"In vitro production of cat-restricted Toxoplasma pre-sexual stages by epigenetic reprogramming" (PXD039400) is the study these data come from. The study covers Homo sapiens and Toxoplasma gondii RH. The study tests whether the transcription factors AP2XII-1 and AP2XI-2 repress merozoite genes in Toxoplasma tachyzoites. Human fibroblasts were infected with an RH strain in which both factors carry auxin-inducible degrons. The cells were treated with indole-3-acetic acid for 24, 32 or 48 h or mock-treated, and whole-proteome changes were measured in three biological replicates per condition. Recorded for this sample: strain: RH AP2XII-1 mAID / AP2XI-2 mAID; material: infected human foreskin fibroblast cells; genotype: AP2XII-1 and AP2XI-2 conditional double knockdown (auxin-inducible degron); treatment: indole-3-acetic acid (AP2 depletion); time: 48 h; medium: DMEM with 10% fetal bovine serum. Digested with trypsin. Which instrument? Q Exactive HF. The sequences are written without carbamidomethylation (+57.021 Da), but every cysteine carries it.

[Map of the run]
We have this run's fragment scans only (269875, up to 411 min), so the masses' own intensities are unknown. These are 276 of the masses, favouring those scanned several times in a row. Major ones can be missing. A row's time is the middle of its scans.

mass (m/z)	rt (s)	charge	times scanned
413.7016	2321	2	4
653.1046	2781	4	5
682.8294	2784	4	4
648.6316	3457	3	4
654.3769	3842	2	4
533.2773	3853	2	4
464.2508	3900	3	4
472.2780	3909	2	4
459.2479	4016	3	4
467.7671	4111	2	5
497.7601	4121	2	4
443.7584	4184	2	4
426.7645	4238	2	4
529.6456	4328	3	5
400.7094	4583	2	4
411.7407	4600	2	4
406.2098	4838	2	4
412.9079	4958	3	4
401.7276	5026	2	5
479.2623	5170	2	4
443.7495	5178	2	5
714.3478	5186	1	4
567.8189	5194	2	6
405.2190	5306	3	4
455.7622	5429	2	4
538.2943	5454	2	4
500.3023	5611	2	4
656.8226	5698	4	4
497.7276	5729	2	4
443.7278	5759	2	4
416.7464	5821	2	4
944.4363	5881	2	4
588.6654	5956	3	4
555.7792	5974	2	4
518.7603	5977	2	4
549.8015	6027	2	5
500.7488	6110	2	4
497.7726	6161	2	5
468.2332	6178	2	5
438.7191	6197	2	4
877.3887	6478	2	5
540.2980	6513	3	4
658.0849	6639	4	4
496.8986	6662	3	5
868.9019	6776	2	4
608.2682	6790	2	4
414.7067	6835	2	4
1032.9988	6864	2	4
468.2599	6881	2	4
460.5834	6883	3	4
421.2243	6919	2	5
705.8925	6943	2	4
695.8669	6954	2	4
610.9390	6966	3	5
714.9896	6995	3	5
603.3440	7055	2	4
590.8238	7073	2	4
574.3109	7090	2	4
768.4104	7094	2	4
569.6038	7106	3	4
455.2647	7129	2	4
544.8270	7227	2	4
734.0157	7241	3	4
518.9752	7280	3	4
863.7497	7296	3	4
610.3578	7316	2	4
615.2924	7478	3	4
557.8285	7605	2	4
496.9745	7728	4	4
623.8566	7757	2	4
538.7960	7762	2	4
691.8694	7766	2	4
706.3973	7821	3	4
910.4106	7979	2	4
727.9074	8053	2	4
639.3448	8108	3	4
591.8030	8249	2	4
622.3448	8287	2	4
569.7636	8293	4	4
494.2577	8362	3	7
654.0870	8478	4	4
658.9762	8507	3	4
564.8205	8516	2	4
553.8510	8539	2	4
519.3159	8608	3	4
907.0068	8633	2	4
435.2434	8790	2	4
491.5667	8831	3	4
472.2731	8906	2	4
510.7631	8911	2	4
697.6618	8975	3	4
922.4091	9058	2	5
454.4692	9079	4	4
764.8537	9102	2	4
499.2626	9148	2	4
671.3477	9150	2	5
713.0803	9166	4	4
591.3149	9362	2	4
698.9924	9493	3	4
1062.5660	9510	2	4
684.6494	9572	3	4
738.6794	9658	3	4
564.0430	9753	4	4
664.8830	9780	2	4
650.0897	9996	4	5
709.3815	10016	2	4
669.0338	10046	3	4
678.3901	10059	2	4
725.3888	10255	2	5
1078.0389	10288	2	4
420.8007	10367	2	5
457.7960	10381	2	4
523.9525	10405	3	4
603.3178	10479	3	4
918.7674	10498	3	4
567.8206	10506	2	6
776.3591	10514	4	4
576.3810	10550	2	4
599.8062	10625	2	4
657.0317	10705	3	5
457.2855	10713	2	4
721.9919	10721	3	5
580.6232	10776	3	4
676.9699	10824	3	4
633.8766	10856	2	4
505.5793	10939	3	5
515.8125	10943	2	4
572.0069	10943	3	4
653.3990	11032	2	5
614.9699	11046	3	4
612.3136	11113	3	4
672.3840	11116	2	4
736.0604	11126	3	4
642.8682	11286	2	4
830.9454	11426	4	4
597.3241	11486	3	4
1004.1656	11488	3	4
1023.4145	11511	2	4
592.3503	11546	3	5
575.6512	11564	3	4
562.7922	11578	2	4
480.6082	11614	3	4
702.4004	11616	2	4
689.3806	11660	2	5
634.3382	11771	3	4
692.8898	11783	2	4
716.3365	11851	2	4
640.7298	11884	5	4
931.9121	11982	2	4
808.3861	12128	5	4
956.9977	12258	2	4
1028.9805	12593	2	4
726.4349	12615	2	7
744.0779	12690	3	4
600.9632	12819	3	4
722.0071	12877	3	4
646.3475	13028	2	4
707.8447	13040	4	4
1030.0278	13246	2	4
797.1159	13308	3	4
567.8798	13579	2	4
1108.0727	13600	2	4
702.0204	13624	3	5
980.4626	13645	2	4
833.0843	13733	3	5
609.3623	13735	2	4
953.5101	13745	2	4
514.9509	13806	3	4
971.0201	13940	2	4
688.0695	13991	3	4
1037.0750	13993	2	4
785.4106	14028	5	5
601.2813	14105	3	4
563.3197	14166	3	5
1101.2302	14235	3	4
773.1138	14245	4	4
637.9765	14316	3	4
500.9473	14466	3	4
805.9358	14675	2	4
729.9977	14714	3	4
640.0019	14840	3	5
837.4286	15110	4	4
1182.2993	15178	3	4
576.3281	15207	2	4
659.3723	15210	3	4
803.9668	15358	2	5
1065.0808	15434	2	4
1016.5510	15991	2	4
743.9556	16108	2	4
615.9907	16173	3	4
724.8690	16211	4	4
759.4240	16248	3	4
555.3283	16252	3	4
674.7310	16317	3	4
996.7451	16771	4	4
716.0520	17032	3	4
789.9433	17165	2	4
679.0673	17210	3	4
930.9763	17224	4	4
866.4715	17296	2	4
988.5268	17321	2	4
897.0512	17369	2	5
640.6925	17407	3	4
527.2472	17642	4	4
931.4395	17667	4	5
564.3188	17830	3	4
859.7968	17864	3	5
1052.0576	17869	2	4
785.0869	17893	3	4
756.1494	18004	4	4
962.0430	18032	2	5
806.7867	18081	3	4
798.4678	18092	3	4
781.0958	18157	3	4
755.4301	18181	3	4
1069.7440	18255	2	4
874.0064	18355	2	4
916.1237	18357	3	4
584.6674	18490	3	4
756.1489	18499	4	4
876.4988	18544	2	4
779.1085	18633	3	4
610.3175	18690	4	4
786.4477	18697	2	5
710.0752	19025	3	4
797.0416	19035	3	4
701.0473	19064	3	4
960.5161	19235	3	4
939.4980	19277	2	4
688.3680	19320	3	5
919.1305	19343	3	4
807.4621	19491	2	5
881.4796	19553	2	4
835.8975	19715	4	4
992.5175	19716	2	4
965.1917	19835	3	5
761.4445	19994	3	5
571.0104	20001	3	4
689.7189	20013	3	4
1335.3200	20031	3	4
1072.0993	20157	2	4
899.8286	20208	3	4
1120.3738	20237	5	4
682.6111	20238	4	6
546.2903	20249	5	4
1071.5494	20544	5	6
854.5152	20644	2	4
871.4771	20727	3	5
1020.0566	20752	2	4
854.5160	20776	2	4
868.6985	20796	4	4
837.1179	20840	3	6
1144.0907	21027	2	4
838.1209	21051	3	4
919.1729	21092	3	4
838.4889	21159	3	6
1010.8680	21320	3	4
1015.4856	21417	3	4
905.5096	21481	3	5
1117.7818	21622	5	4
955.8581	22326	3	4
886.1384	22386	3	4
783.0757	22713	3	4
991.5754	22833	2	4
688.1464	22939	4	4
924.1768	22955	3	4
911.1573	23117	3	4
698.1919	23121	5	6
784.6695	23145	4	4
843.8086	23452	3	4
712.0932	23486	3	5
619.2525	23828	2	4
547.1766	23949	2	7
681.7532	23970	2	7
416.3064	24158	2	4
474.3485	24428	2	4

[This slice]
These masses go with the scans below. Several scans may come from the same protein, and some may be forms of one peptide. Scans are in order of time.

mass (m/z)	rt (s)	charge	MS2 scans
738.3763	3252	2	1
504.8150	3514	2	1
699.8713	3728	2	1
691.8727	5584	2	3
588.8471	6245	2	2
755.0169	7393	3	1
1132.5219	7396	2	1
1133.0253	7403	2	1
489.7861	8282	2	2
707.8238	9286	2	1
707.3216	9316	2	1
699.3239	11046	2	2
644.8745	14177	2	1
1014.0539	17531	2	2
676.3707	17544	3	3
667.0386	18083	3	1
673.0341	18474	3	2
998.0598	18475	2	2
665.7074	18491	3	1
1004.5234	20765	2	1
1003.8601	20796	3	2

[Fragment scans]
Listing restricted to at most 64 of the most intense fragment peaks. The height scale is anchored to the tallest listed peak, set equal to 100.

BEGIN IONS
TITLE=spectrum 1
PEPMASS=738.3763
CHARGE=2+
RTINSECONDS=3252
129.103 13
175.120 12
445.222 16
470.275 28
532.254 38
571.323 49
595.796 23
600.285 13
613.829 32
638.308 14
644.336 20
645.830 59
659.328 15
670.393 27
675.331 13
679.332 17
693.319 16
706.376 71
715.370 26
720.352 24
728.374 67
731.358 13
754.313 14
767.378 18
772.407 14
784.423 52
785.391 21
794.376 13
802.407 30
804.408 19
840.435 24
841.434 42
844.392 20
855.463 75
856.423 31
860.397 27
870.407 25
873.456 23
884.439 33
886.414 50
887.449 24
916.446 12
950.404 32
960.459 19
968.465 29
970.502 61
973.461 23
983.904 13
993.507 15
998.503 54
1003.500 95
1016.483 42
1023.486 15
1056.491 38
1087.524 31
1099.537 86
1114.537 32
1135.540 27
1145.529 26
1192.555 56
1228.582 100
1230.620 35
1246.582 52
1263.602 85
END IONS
First choice: IVAGGEFSAGASGPQK (0.90)
From: Uncharacterized protein (TGVEG_318400, V4YN85, Toxoplasma gondii)
Peak assignments: y1-H2O at 129.103 | y7 at 644.336 | y8 at 715.370 | y9-NH3 at 785.391 | y9 at 802.407 | y12 at 1135.540 | y13 at 1192.555 | y14-NH3 at 1246.582 | y14 at 1263.602

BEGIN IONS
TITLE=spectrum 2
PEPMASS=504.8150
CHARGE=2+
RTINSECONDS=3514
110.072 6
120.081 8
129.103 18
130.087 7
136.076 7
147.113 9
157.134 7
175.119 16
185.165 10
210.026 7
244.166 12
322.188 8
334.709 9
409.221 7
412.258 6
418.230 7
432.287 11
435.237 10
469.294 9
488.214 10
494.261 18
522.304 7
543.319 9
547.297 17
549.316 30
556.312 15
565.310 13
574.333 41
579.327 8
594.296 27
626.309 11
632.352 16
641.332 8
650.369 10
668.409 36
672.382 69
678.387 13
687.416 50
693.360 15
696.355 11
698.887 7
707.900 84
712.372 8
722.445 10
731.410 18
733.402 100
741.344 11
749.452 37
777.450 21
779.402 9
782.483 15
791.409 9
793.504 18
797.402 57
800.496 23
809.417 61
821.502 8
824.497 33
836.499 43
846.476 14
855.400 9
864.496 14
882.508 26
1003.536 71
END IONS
First choice: ALGVHVTAIK (0.90)
From: CTP synthase (TGRH88_003260, B9Q379, Toxoplasma gondii)
Peak assignments: Imm-H at 110.072 | y1-H2O at 129.103 | y1-NH3 at 130.087 | y1 at 147.113 | a2 at 157.134 | y6(2+) at 334.709 | y4 at 432.287 | y9(2+) at 469.294 | y6 at 668.409 | b7 at 678.387 | b8-H2O at 731.410 | y8 at 824.497

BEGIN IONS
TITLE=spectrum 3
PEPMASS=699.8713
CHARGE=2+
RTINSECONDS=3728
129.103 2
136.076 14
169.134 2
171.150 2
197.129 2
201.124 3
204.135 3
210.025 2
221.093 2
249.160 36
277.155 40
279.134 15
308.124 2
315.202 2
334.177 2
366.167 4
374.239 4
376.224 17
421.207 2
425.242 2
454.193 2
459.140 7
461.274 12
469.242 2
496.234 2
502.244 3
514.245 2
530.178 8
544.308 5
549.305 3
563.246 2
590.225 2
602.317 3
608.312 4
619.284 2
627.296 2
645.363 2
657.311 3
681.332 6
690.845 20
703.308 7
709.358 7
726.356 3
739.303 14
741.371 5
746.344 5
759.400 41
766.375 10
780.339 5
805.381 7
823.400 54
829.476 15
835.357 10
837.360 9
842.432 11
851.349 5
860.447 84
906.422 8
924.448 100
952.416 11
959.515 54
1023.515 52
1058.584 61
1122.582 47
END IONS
First choice: YIVVTGGTM[+15.9949]SGLGK (0.99)
From: CTP synthase (TGRH88_003260, B9Q379, Toxoplasma gondii)
Peak assignments: y1-H2O at 129.103 | Imm-Y at 136.076 | int. VT at 201.124 | y2 at 204.135 | a2 at 249.160 | b2 at 277.155 | y4 at 374.239 | b3 at 376.224 | y5 at 461.274 | y6-CH4SO at 544.308 | y6 at 608.312 | y7 at 709.358 | y9-CH4SO at 759.400 | y8 at 766.375 | y9-H2O at 805.381 | y9 at 823.400 | y10-CH4SO at 860.447 | y10 at 924.448 | y11-CH4SO at 959.515 | y11 at 1023.515 | y12-CH4SO at 1058.584 | y12 at 1122.582

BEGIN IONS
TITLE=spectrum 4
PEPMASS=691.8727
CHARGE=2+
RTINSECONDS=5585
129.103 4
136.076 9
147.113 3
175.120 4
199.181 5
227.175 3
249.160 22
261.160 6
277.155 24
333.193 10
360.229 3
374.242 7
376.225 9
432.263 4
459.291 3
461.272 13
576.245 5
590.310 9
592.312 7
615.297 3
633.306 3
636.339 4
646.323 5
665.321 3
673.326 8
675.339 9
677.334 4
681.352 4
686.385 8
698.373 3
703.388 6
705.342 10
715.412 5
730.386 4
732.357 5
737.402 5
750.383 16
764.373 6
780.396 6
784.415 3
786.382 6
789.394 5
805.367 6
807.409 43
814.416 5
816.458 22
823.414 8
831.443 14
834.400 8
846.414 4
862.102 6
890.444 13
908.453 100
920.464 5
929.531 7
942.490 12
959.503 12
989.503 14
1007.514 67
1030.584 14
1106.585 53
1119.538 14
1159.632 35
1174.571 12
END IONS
Relative to scan 3, the neutral mass is about 16.00 Da lighter. Shared peaks include scan 3's b2, b3, y4 and y5. Moved by the same mass: that scan's y6 to 592.312, y8 to 750.383, y9 to 807.409, y10 to 908.453, y11 to 1007.514.
First choice: YIVVTGGTMSGLGK (0.99)
From: CTP synthase (TGRH88_003260, B9Q379, Toxoplasma gondii)
Peak assignments: y1-H2O at 129.103 | Imm-Y at 136.076 | y1 at 147.113 | a2 at 249.160 | b2 at 277.155 | y4 at 374.242 | b3 at 376.225 | y5 at 461.272 | y6 at 592.312 | y8 at 750.383 | y9-H2O at 789.394 | y9 at 807.409 | y10-H2O at 890.444 | y10 at 908.453 | y11-H2O at 989.503 | y11 at 1007.514 | y12 at 1106.585

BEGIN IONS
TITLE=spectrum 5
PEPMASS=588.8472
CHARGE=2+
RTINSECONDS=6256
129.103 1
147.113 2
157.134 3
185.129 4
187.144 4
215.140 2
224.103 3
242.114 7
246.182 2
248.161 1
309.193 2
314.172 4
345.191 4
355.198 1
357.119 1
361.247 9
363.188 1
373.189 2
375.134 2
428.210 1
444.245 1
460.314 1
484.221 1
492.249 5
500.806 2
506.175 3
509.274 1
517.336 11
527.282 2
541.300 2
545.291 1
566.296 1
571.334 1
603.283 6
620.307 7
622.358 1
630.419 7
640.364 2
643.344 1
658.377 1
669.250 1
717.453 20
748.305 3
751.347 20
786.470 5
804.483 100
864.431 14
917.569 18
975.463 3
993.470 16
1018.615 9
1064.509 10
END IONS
First choice: GTTISSLGVTLK (0.99)
From: CTP synthase (TGRH88_003260, B9Q379, Toxoplasma gondii)
Peak assignments: y1-H2O at 129.103 | y1 at 147.113 | int. TI-CO at 187.144 | int. TI at 215.140 | b3-H2O at 242.114 | b4-H2O at 355.198 | y3 at 361.247 | y4 at 460.314 | y10-H2O(2+) at 500.806 | y5 at 517.336 | y6 at 630.419 | y7 at 717.453 | y8-H2O at 786.470 | y8 at 804.483 | y9 at 917.569 | y10 at 1018.615
Likely interfering peptide: LAELMQMDVK [z=2] - b2 at 185.129 | y2 at 246.182 | b3 at 314.172 | y4 at 492.249 | y5 at 620.307 | y6 at 751.347 | y7 at 864.431 | y8 at 993.470 | y9 at 1064.509

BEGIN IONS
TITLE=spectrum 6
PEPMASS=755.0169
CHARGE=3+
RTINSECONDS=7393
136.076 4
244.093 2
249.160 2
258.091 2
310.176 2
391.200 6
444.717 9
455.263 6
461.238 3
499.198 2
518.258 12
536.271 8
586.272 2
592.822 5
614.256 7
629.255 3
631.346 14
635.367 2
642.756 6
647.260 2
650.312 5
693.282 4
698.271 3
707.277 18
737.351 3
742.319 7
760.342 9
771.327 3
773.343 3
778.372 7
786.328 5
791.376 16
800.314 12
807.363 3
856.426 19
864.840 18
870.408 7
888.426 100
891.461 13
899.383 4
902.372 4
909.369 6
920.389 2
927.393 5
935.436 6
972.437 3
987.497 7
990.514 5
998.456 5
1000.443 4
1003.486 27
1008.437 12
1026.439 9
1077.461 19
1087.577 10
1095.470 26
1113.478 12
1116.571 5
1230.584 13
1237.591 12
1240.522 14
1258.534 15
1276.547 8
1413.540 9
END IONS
First choice: ENLCLCHVSYVPCIGGEQK (0.99)
From: CTP synthase (TGRH88_003260, B9Q379, Toxoplasma gondii)
Peak assignments: Imm-Y at 136.076 | b2 at 244.093 | int. PC at 258.091 | y8(2+) at 444.717 | y4 at 461.238 | b4-H2O at 499.198 | y5 at 518.258 | y6 at 631.346 | y7 at 791.376 | y8-H2O at 870.408 | y8 at 888.426 | a7 at 899.383 | b7-H2O at 909.369 | b7 at 927.393 | y9 at 987.497 | a8 at 998.456 | b8-H2O at 1008.437 | b8 at 1026.439 | b9-H2O at 1095.470 | b9 at 1113.478 | y11 at 1237.591 | b10-H2O at 1258.534 | b10 at 1276.547

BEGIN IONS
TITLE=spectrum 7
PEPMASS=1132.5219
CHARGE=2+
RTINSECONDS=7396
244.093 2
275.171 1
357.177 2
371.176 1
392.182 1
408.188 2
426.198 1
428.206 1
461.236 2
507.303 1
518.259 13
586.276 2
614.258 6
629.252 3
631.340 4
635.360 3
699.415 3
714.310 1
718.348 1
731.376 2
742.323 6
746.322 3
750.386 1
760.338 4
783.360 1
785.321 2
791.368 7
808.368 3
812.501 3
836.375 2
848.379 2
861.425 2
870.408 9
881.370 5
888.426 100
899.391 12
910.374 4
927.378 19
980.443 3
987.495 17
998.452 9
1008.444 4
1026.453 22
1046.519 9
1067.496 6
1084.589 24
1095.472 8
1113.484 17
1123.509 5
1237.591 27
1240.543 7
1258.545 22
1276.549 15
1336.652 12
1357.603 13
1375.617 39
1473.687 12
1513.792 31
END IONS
First choice: ENLCLCHVSYVPCIGGEQK at M+1 (0.99)
From: CTP synthase (TGRH88_003260, B9Q379, Toxoplasma gondii)
Peak assignments: b2 at 244.093 | y2 at 275.171 | b3 at 357.177 | int. PCI at 371.176 | y4 at 461.236 | y5 at 518.259 | int. PCIGGE at 614.258 | y6 at 631.340 | y7 at 791.368 | y14-H2O(2+) at 808.368 | y8-H2O at 870.408 | y8 at 888.426 | a7 at 899.391 | b7 at 927.378 | y9 at 987.495 | a8 at 998.452 | b8-H2O at 1008.444 | b8 at 1026.453 | y18(2+) at 1067.496 | b9-H2O at 1095.472 | b9 at 1113.484 | precursor-NH3(2+) at 1123.509 | y11 at 1237.591 | b10-H2O at 1258.545 | b10 at 1276.549 | y12 at 1336.652 | b11-H2O at 1357.603 | b11 at 1375.617

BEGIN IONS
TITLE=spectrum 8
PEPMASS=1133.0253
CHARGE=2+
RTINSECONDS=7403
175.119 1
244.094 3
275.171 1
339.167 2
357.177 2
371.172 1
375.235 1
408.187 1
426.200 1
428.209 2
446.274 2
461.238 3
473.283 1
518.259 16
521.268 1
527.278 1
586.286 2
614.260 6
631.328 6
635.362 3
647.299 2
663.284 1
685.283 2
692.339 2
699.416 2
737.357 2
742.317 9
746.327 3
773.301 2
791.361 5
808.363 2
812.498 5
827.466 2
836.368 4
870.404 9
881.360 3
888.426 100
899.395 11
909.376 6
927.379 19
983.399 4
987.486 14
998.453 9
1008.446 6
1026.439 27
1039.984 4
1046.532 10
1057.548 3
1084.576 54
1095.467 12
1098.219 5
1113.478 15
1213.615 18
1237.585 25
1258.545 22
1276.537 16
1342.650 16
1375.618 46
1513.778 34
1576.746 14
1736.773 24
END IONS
First choice: ENLCLCHVSYVPCIGGEQK at M+2 (0.99)
From: CTP synthase (TGRH88_003260, B9Q379, Toxoplasma gondii)
Peak assignments: b2 at 244.094 | y2 at 275.171 | b3-H2O at 339.167 | b3 at 357.177 | int. PCI at 371.172 | y4 at 461.238 | y5 at 518.259 | int. PCIGGE at 614.260 | y13(2+) at 737.357 | b6-NH3 at 773.301 | y7 at 791.361 | y14-H2O(2+) at 808.363 | y8-H2O at 870.404 | y8 at 888.426 | b7-H2O at 909.376 | b7 at 927.379 | y9 at 987.486 | a8 at 998.453 | b8-H2O at 1008.446 | b8 at 1026.439 | b9-H2O at 1095.467 | b9 at 1113.478 | y11 at 1237.585 | b10-H2O at 1258.545 | b10 at 1276.537 | b11 at 1375.618

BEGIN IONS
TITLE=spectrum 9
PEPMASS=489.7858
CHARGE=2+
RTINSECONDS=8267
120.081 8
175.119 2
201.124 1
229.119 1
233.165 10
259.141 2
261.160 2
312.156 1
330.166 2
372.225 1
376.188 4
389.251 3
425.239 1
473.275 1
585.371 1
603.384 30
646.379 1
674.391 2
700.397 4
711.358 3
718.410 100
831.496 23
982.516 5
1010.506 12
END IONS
First choice: FLDITLTR (0.99)
From: CTP synthase (TGRH88_003260, B9Q379, Toxoplasma gondii)
Peak assignments: Imm-F at 120.081 | y1 at 175.119 | int. LD-CO at 201.124 | int. LD at 229.119 | a2 at 233.165 | y2-NH3 at 259.141 | b2 at 261.160 | int. DIT-H2O at 312.156 | int. DIT at 330.166 | y3-NH3 at 372.225 | b3 at 376.188 | y3 at 389.251 | y4-NH3 at 473.275 | y5-H2O at 585.371 | y5 at 603.384 | y6-H2O at 700.397 | y6 at 718.410 | y7 at 831.496

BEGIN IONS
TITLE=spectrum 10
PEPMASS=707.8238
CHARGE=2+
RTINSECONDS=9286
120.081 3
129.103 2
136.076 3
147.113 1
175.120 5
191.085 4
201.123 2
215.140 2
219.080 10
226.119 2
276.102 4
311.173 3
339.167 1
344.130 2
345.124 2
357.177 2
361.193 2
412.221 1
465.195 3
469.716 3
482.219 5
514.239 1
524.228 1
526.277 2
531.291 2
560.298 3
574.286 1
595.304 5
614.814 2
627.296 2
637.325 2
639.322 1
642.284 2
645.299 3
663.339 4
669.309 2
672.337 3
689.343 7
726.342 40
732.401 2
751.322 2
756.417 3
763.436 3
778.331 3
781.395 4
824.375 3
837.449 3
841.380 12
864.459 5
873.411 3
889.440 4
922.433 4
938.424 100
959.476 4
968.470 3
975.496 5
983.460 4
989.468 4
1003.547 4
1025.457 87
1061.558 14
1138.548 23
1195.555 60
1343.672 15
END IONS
First choice: M[+15.9949]AGLSPDMIFCR at M+1 (0.99)
From: CTP synthase (TGRH88_003260, B9Q379, Toxoplasma gondii)
Peak assignments: Imm-F at 120.081 | y1 at 175.120 | a2 at 191.085 | int. LS at 201.123 | b2 at 219.080 | b3 at 276.102 | int. PDM at 344.130 | b5-CH4SO at 412.221 | y3-NH3 at 465.195 | y7(2+) at 469.716 | y3 at 482.219 | y4 at 595.304 | y5 at 726.342 | y7 at 938.424 | y8 at 1025.457 | y9 at 1138.548 | y10 at 1195.555

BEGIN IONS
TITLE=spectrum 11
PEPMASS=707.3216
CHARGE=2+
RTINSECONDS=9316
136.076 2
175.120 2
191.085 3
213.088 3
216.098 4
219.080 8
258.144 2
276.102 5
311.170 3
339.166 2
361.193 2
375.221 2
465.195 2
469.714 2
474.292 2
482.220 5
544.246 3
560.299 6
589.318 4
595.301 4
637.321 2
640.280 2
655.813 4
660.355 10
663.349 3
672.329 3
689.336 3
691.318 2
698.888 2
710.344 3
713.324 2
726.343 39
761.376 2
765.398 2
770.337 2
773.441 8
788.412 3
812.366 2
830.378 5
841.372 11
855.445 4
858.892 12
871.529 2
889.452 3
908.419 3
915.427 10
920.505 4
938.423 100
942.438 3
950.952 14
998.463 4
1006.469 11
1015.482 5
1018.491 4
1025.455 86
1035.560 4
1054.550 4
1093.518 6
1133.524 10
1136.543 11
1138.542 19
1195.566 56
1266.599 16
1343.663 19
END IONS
First choice: M[+15.9949]AGLSPDMIFCR (0.99)
From: CTP synthase (TGRH88_003260, B9Q379, Toxoplasma gondii)
Peak assignments: y1 at 175.120 | a2 at 191.085 | int. PD at 213.088 | b2 at 219.080 | int. GLS at 258.144 | b3 at 276.102 | y3-NH3 at 465.195 | y7(2+) at 469.714 | y3 at 482.220 | y4 at 595.301 | y5 at 726.343 | y6 at 841.372 | y7 at 938.423 | y8 at 1025.455 | y9 at 1138.542 | y10 at 1195.566 | y11 at 1266.599

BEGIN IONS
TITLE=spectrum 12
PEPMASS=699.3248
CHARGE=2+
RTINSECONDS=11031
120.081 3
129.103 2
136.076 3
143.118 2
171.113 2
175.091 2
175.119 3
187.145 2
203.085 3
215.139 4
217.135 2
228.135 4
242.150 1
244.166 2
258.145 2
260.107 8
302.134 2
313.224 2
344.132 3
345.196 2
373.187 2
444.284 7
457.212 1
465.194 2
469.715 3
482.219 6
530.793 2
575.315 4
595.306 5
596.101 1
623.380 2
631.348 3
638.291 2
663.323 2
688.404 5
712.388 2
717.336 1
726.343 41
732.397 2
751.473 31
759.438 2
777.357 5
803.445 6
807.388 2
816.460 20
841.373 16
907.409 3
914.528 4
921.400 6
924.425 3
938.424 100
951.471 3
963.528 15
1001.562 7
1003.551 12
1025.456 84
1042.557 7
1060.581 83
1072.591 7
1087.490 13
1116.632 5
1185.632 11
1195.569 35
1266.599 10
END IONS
Against scan 11, the neutral mass is about 15.99 Da lighter. The peaks in common include that scan's y4, y5, y6, y7, y7(2+), y8, y10 and y11. Moved by the same mass: that scan's b2 to 203.085, b3 to 260.107.
First choice: MAGLSPDMIFCR (0.99)
From: CTP synthase (TGRH88_003260, B9Q379, Toxoplasma gondii)
Peak assignments: Imm-F at 120.081 | int. GL-CO at 143.118 | int. GL at 171.113 | a2 at 175.091 | y1 at 175.119 | b2 at 203.085 | int. AGL at 242.150 | int. GLS at 258.145 | b3 at 260.107 | a4 at 345.196 | b4 at 373.187 | int. PDMI at 457.212 | y3-NH3 at 465.194 | y7(2+) at 469.715 | y3 at 482.219 | y4 at 595.306 | y5 at 726.343 | y6 at 841.373 | y7-NH3 at 921.400 | y7 at 938.424 | y8 at 1025.456 | y10 at 1195.569 | y11 at 1266.599

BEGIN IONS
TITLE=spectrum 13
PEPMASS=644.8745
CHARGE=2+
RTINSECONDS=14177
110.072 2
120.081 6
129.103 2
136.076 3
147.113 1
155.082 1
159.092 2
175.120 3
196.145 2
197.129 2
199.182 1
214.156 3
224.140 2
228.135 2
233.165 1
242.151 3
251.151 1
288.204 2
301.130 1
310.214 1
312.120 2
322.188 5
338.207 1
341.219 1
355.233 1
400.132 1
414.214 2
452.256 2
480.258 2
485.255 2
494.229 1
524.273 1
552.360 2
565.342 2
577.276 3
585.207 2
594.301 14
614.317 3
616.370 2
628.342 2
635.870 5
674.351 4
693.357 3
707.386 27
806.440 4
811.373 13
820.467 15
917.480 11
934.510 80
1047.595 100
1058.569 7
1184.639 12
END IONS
First choice: QLINLLNSFAR (0.98)
From: Uncharacterized protein (TGVEG_318400, V4YN85, Toxoplasma gondii)
Peak assignments: Imm-F at 120.081 | y1 at 175.120 | a2 at 214.156 | b2-H2O at 224.140 | int. IN at 228.135 | b2 at 242.151 | b3-NH3 at 338.207 | int. LIN at 341.219 | b3 at 355.233 | b4-NH3 at 452.256 | y4 at 480.258 | y5-NH3 at 577.276 | y5 at 594.301 | precursor-H2O(2+) at 635.870 | y6 at 707.386 | y7 at 820.467 | y8-NH3 at 917.480 | y8 at 934.510 | y9 at 1047.595

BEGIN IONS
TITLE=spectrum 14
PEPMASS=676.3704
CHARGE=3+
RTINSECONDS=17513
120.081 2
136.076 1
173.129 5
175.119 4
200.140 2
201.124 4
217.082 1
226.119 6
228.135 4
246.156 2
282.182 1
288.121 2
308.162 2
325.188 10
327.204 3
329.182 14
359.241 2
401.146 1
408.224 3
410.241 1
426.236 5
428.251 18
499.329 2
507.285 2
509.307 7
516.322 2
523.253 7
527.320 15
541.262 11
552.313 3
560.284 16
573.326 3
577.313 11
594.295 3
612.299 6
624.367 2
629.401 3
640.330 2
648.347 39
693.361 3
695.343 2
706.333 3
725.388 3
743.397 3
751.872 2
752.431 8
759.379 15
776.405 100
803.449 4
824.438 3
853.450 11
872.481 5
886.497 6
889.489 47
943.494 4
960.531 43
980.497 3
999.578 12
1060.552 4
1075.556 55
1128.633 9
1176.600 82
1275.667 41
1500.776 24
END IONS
First choice: TVQVVPQVTDAIQAW[+31.9898]IAR (0.90)
From: CTP synthase (TGRH88_003260, B9Q379, Toxoplasma gondii)
Peak assignments: a2 at 173.129 | y1 at 175.119 | int. VQ-CO at 200.140 | b2 at 201.124 | int. TD at 217.082 | int. PQ at 226.119 | int. VQ at 228.135 | y2 at 246.156 | int. TDA at 288.121 | int. VPQ at 325.188 | int. VQV at 327.204 | b3 at 329.182 | y3 at 359.241 | b4-H2O at 410.241 | int. PQVT at 426.236 | b4 at 428.251 | b5-H2O at 509.307 | b5 at 527.320 | int. PQVTD at 541.262 | y4-NH3 at 560.284 | y4 at 577.313 | int. PQVTDA at 612.299 | b6 at 624.367 | y5 at 648.347 | y12-H2O(2+) at 693.361 | b7 at 752.431 | y6-NH3 at 759.379 | y6 at 776.405 | y7 at 889.489 | y8-NH3 at 943.494 | y8 at 960.531 | y9 at 1075.556 | y10 at 1176.600 | y11 at 1275.667 | y13 at 1500.776

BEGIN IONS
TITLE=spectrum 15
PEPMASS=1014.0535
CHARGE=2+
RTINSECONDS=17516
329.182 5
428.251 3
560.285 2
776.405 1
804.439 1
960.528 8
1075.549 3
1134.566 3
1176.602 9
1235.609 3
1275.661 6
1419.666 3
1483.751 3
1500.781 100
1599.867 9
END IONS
First choice: TVQVVPQVTDAIQAW[+31.9898]IAR (0.35) / none of these (0.65)
From: CTP synthase (TGRH88_003260, B9Q379, Toxoplasma gondii), if the peptide is right
Peak assignments: b3 at 329.182 | b4 at 428.251 | y4-NH3 at 560.285 | y6 at 776.405 | y8 at 960.528 | y9 at 1075.549 | y10 at 1176.602 | y11 at 1275.661 | y13-NH3 at 1483.751 | y13 at 1500.781

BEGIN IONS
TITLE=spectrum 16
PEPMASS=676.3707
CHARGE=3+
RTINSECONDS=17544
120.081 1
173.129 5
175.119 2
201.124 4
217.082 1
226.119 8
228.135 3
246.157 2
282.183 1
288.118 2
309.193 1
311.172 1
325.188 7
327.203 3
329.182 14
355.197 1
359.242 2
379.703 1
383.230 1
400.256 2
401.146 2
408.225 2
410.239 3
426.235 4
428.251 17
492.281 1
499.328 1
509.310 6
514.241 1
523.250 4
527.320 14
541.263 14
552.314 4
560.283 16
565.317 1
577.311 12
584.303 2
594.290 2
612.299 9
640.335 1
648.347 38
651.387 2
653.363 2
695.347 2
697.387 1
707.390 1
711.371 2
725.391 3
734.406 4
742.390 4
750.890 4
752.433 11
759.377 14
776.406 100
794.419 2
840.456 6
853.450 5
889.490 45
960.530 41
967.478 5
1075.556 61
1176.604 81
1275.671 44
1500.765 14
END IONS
The same precursor as scan 14. Shared peaks include that scan's y4, y5, y6, y7, y8, y9, y10 and y11.
First choice: TVQVVPQVTDAIQAW[+31.9898]IAR (0.90)
From: CTP synthase (TGRH88_003260, B9Q379, Toxoplasma gondii)
Peak assignments: a2 at 173.129 | y1 at 175.119 | b2 at 201.124 | int. TD at 217.082 | int. PQ at 226.119 | int. VQ at 228.135 | y2 at 246.157 | int. TDA at 288.118 | b3-H2O at 311.172 | int. VPQ at 325.188 | int. VQV at 327.203 | b3 at 329.182 | y3 at 359.242 | a4 at 400.256 | b4-H2O at 410.239 | int. PQVT at 426.235 | b4 at 428.251 | a5 at 499.328 | b5-H2O at 509.310 | b5 at 527.320 | int. PQVTD at 541.263 | y4-NH3 at 560.283 | y4 at 577.311 | int. PQVTDA at 612.299 | y5 at 648.347 | y13(2+) at 750.890 | b7 at 752.433 | y6-NH3 at 759.377 | y6 at 776.406 | y7 at 889.490 | y8 at 960.530 | y9 at 1075.556 | y10 at 1176.604 | y11 at 1275.671

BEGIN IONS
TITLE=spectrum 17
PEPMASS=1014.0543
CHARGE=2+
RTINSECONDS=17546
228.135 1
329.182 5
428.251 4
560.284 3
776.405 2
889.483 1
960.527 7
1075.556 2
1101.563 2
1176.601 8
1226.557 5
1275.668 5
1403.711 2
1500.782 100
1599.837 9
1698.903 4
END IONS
The same neutral mass as scan 16, in a different charge state and at about the same time. Recurring here: scan 16's b3, b4, y6, y7, y8, y9, y10 and y11.
First choice: TVQVVPQVTDAIQAW[+31.9898]IAR (0.85) / none of these (0.15)
From: CTP synthase (TGRH88_003260, B9Q379, Toxoplasma gondii)
Peak assignments: int. VQ at 228.135 | b3 at 329.182 | b4 at 428.251 | y4-NH3 at 560.284 | y6 at 776.405 | y7 at 889.483 | y8 at 960.527 | y9 at 1075.556 | y10 at 1176.601 | y11 at 1275.668 | y13 at 1500.782 | y14 at 1599.837 | y15 at 1698.903

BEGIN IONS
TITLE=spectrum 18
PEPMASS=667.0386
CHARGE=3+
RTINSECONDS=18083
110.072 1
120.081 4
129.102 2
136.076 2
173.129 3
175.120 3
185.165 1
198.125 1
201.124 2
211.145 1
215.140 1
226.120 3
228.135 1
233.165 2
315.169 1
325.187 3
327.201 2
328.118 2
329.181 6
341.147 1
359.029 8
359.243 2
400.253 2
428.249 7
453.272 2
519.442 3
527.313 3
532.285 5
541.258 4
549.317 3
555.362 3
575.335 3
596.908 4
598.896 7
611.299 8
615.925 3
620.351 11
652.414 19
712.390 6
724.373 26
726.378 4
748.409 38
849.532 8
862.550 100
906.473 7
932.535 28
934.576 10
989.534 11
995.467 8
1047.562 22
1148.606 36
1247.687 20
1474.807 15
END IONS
Against scan 14, the neutral mass is about 28.00 Da lighter. Shared peaks include that scan's b2, b3, b4, b5, y1 and y3. Shifted by that mass: that scan's y4 to 549.317, y5 to 620.351, y6 to 748.409, y8 to 932.535, y9 to 1047.562.
First choice: TVQVVPQVTDAIQAW[+3.9949]IAR (0.90)
From: CTP synthase (TGRH88_003260, B9Q379, Toxoplasma gondii)
Peak assignments: a2 at 173.129 | y1 at 175.120 | b2 at 201.124 | int. VPQ at 325.187 | int. VQV at 327.201 | b3 at 329.181 | y3 at 359.243 | a4 at 400.253 | b4 at 428.249 | b5 at 527.313 | y4-NH3 at 532.285 | y4 at 549.317 | y5 at 620.351 | y6 at 748.409 | y8 at 932.535 | y9 at 1047.562 | y10 at 1148.606 | y11 at 1247.687

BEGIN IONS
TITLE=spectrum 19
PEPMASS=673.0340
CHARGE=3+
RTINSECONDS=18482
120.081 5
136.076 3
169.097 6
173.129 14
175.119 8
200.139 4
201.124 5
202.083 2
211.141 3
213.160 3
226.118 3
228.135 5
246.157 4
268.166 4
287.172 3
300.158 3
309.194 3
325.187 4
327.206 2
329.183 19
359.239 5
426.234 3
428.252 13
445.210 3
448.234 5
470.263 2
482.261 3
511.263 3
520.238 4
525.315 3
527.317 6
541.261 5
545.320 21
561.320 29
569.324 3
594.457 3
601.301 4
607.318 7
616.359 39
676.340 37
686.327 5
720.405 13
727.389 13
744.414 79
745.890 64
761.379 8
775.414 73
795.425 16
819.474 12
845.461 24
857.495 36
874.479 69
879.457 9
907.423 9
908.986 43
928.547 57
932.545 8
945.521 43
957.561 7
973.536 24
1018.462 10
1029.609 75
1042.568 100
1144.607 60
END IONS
Compared with scan 14, this peptide measures about 10.01 Da lighter. The peaks in common include scan 14's b2, b3, b4, b5, y1, y2 and y3.
First choice: TVQVVPQVTDAIQAWIAR, carrying a sodium ion in place of a proton (+21.982 Da) at an undetermined site (0.90)
From: CTP synthase (TGRH88_003260, B9Q379, Toxoplasma gondii)
Peak assignments: a2 at 173.129 | y1 at 175.119 | b2 at 201.124 | y2 at 246.157 | int. VPQ at 325.187 | int. VQV at 327.206 | b3 at 329.183 | y3 at 359.239 | int. PQVT at 426.234 | b4 at 428.252 | b5 at 527.317 | y4 at 545.320 | y5 at 616.359 | y6-NH3 at 727.389 | y6 at 744.414 | y13(2+) at 745.890 | y14(2+) at 795.425 | y7 at 857.495 | y16(2+) at 908.986 | y8 at 928.547

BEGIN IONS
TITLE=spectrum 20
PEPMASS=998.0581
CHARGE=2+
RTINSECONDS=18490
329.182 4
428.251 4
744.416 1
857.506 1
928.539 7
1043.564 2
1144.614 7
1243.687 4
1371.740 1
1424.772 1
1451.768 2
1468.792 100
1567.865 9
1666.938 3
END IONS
Relative to scan 18, the neutral mass is about 3.99 Da lighter. Shared peaks include scan 18's b3 and b4. Moved by the same mass: scan 18's y6 to 744.416, y8 to 928.539, y9 to 1043.564, y10 to 1144.614, y11 to 1243.687.
First choice: TVQVVPQVTDAIQAWIAR (0.99)
From: CTP synthase (TGRH88_003260, B9Q379, Toxoplasma gondii)
Peak assignments: b3 at 329.182 | b4 at 428.251 | y6 at 744.416 | y7 at 857.506 | y8 at 928.539 | y9 at 1043.564 | y10 at 1144.614 | y11 at 1243.687 | y12 at 1371.740 | y13-NH3 at 1451.768 | y13 at 1468.792 | y14 at 1567.865 | y15 at 1666.938

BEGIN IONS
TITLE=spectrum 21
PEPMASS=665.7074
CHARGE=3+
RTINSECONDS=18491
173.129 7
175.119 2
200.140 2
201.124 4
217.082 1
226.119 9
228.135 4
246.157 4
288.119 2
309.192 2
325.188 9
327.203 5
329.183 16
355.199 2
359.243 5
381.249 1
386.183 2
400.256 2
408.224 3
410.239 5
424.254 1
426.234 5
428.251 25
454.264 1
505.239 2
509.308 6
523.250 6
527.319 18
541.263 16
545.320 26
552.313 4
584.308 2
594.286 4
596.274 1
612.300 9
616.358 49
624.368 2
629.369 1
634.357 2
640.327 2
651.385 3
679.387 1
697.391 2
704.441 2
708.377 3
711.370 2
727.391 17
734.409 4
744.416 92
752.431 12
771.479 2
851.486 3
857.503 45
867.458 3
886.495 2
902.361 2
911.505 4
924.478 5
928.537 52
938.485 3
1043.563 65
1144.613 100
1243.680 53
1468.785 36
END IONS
The same neutral mass as scan 20, in a different charge state and at about the same time. Shared peaks include that scan's b4, y6, y7, y8, y9, y10, y11 and y13.
First choice: TVQVVPQVTDAIQAWIAR (0.99)
From: CTP synthase (TGRH88_003260, B9Q379, Toxoplasma gondii)
Peak assignments: a2 at 173.129 | y1 at 175.119 | int. VQ-CO at 200.140 | b2 at 201.124 | int. TD at 217.082 | int. PQ at 226.119 | int. VQ at 228.135 | y2 at 246.157 | int. TDA at 288.119 | int. VPQ at 325.188 | int. VQV at 327.203 | b3 at 329.183 | y3 at 359.243 | int. QAW at 386.183 | a4 at 400.256 | b4-H2O at 410.239 | int. QVVP at 424.254 | int. PQVT at 426.234 | b4 at 428.251 | b5-H2O at 509.308 | b5 at 527.319 | int. PQVTD at 541.263 | y4 at 545.320 | int. PQVTDA at 612.300 | y5 at 616.358 | b6 at 624.368 | y6-NH3 at 727.391 | y6 at 744.416 | b7 at 752.431 | y7 at 857.503 | y8-NH3 at 911.505 | y8 at 928.537 | y9 at 1043.563 | y10 at 1144.613 | y11 at 1243.680 | y13 at 1468.785

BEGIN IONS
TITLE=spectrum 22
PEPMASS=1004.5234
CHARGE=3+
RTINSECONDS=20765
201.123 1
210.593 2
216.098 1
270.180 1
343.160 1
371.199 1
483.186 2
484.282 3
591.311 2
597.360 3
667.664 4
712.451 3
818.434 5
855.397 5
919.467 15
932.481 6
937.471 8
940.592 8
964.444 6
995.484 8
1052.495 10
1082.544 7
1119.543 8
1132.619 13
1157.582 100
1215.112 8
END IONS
First choice: VVAAELLPLDDRDIAGELAETFPAWAAR at M+2 (0.90)
From: Uncharacterized protein (TGVEG_318400, V4YN85, Toxoplasma gondii)
Peak assignments: b3 at 270.180 | y8 at 919.467 | y17(2+) at 937.471 | y19(2+) at 1052.495 | y10 at 1119.543

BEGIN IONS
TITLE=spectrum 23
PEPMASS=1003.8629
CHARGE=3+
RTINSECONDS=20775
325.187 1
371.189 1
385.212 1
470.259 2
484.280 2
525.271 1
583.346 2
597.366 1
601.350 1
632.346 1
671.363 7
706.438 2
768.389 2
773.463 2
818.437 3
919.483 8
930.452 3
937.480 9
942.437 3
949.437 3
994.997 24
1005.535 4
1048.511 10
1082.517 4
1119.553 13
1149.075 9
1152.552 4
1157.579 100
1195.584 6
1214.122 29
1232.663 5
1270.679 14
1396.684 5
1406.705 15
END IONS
First choice: VVAAELLPLDDRDIAGELAETFPAWAAR (0.90)
From: Uncharacterized protein (TGVEG_318400, V4YN85, Toxoplasma gondii)
Peak assignments: b5 at 470.259 | b6 at 583.346 | y6 at 671.363 | y7 at 818.437 | y8 at 919.483 | y17(2+) at 937.480 | y18(2+) at 994.997 | y9 at 1048.511 | y10 at 1119.553 | y21-NH3(2+) at 1149.075 | y21(2+) at 1157.579 | y22(2+) at 1214.122 | y11 at 1232.663 | y23(2+) at 1270.679

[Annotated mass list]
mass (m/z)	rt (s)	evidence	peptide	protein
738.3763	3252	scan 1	IVAGGEFSAGASGPQK	Uncharacterized protein (V4YN85)
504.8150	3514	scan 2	ALGVHVTAIK	CTP synthase (B9Q379)
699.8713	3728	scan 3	YIVVTGGTM[+15.9949]SGLGK	CTP synthase (B9Q379)
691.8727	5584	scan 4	YIVVTGGTMSGLGK	CTP synthase (B9Q379)
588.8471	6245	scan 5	GTTISSLGVTLK	CTP synthase (B9Q379)
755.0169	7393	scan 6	ENLCLCHVSYVPCIGGEQK	CTP synthase (B9Q379)
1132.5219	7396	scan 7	ENLCLCHVSYVPCIGGEQK at M+1	CTP synthase (B9Q379)
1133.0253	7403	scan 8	ENLCLCHVSYVPCIGGEQK at M+2	CTP synthase (B9Q379)
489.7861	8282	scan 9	FLDITLTR	CTP synthase (B9Q379)
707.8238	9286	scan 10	M[+15.9949]AGLSPDMIFCR at M+1	CTP synthase (B9Q379)
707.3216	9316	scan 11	M[+15.9949]AGLSPDMIFCR	CTP synthase (B9Q379)
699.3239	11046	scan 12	MAGLSPDMIFCR	CTP synthase (B9Q379)
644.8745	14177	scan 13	QLINLLNSFAR	Uncharacterized protein (V4YN85)
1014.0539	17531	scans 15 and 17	TVQVVPQVTDAIQAW[+31.9898]IAR	CTP synthase (B9Q379)
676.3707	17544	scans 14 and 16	TVQVVPQVTDAIQAW[+31.9898]IAR	CTP synthase (B9Q379)
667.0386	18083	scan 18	TVQVVPQVTDAIQAW[+3.9949]IAR	CTP synthase (B9Q379)
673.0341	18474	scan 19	TVQVVPQVTDAIQAWIAR and a sodium ion in place of a proton (+21.982 Da), position not fixed by the fragments	CTP synthase (B9Q379)
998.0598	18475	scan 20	TVQVVPQVTDAIQAWIAR	CTP synthase (B9Q379)
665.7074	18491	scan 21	TVQVVPQVTDAIQAWIAR	CTP synthase (B9Q379)
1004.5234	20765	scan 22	VVAAELLPLDDRDIAGELAETFPAWAAR at M+2	Uncharacterized protein (V4YN85)
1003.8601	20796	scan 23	VVAAELLPLDDRDIAGELAETFPAWAAR	Uncharacterized protein (V4YN85)

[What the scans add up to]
- Scans 1, 13, 22 and 23: 3 peptides of Uncharacterized protein (TGVEG_318400, V4YN85, Toxoplasma gondii). These scans cover residues 675-690 and 928-966 of its 1434 residues.
- Scans 2, 3, 4, 5, 6, 7, 8, 9, 10, 11, 12, 14, 16, 17, 18, 19, 20 and 21: 7 peptides of CTP synthase (TGRH88_003260, B9Q379, Toxoplasma gondii). These scans cover residues 59-94, 133-140, 166-183, 229-247 and 260-271 of its 652 residues. Scan 15 may belong here too.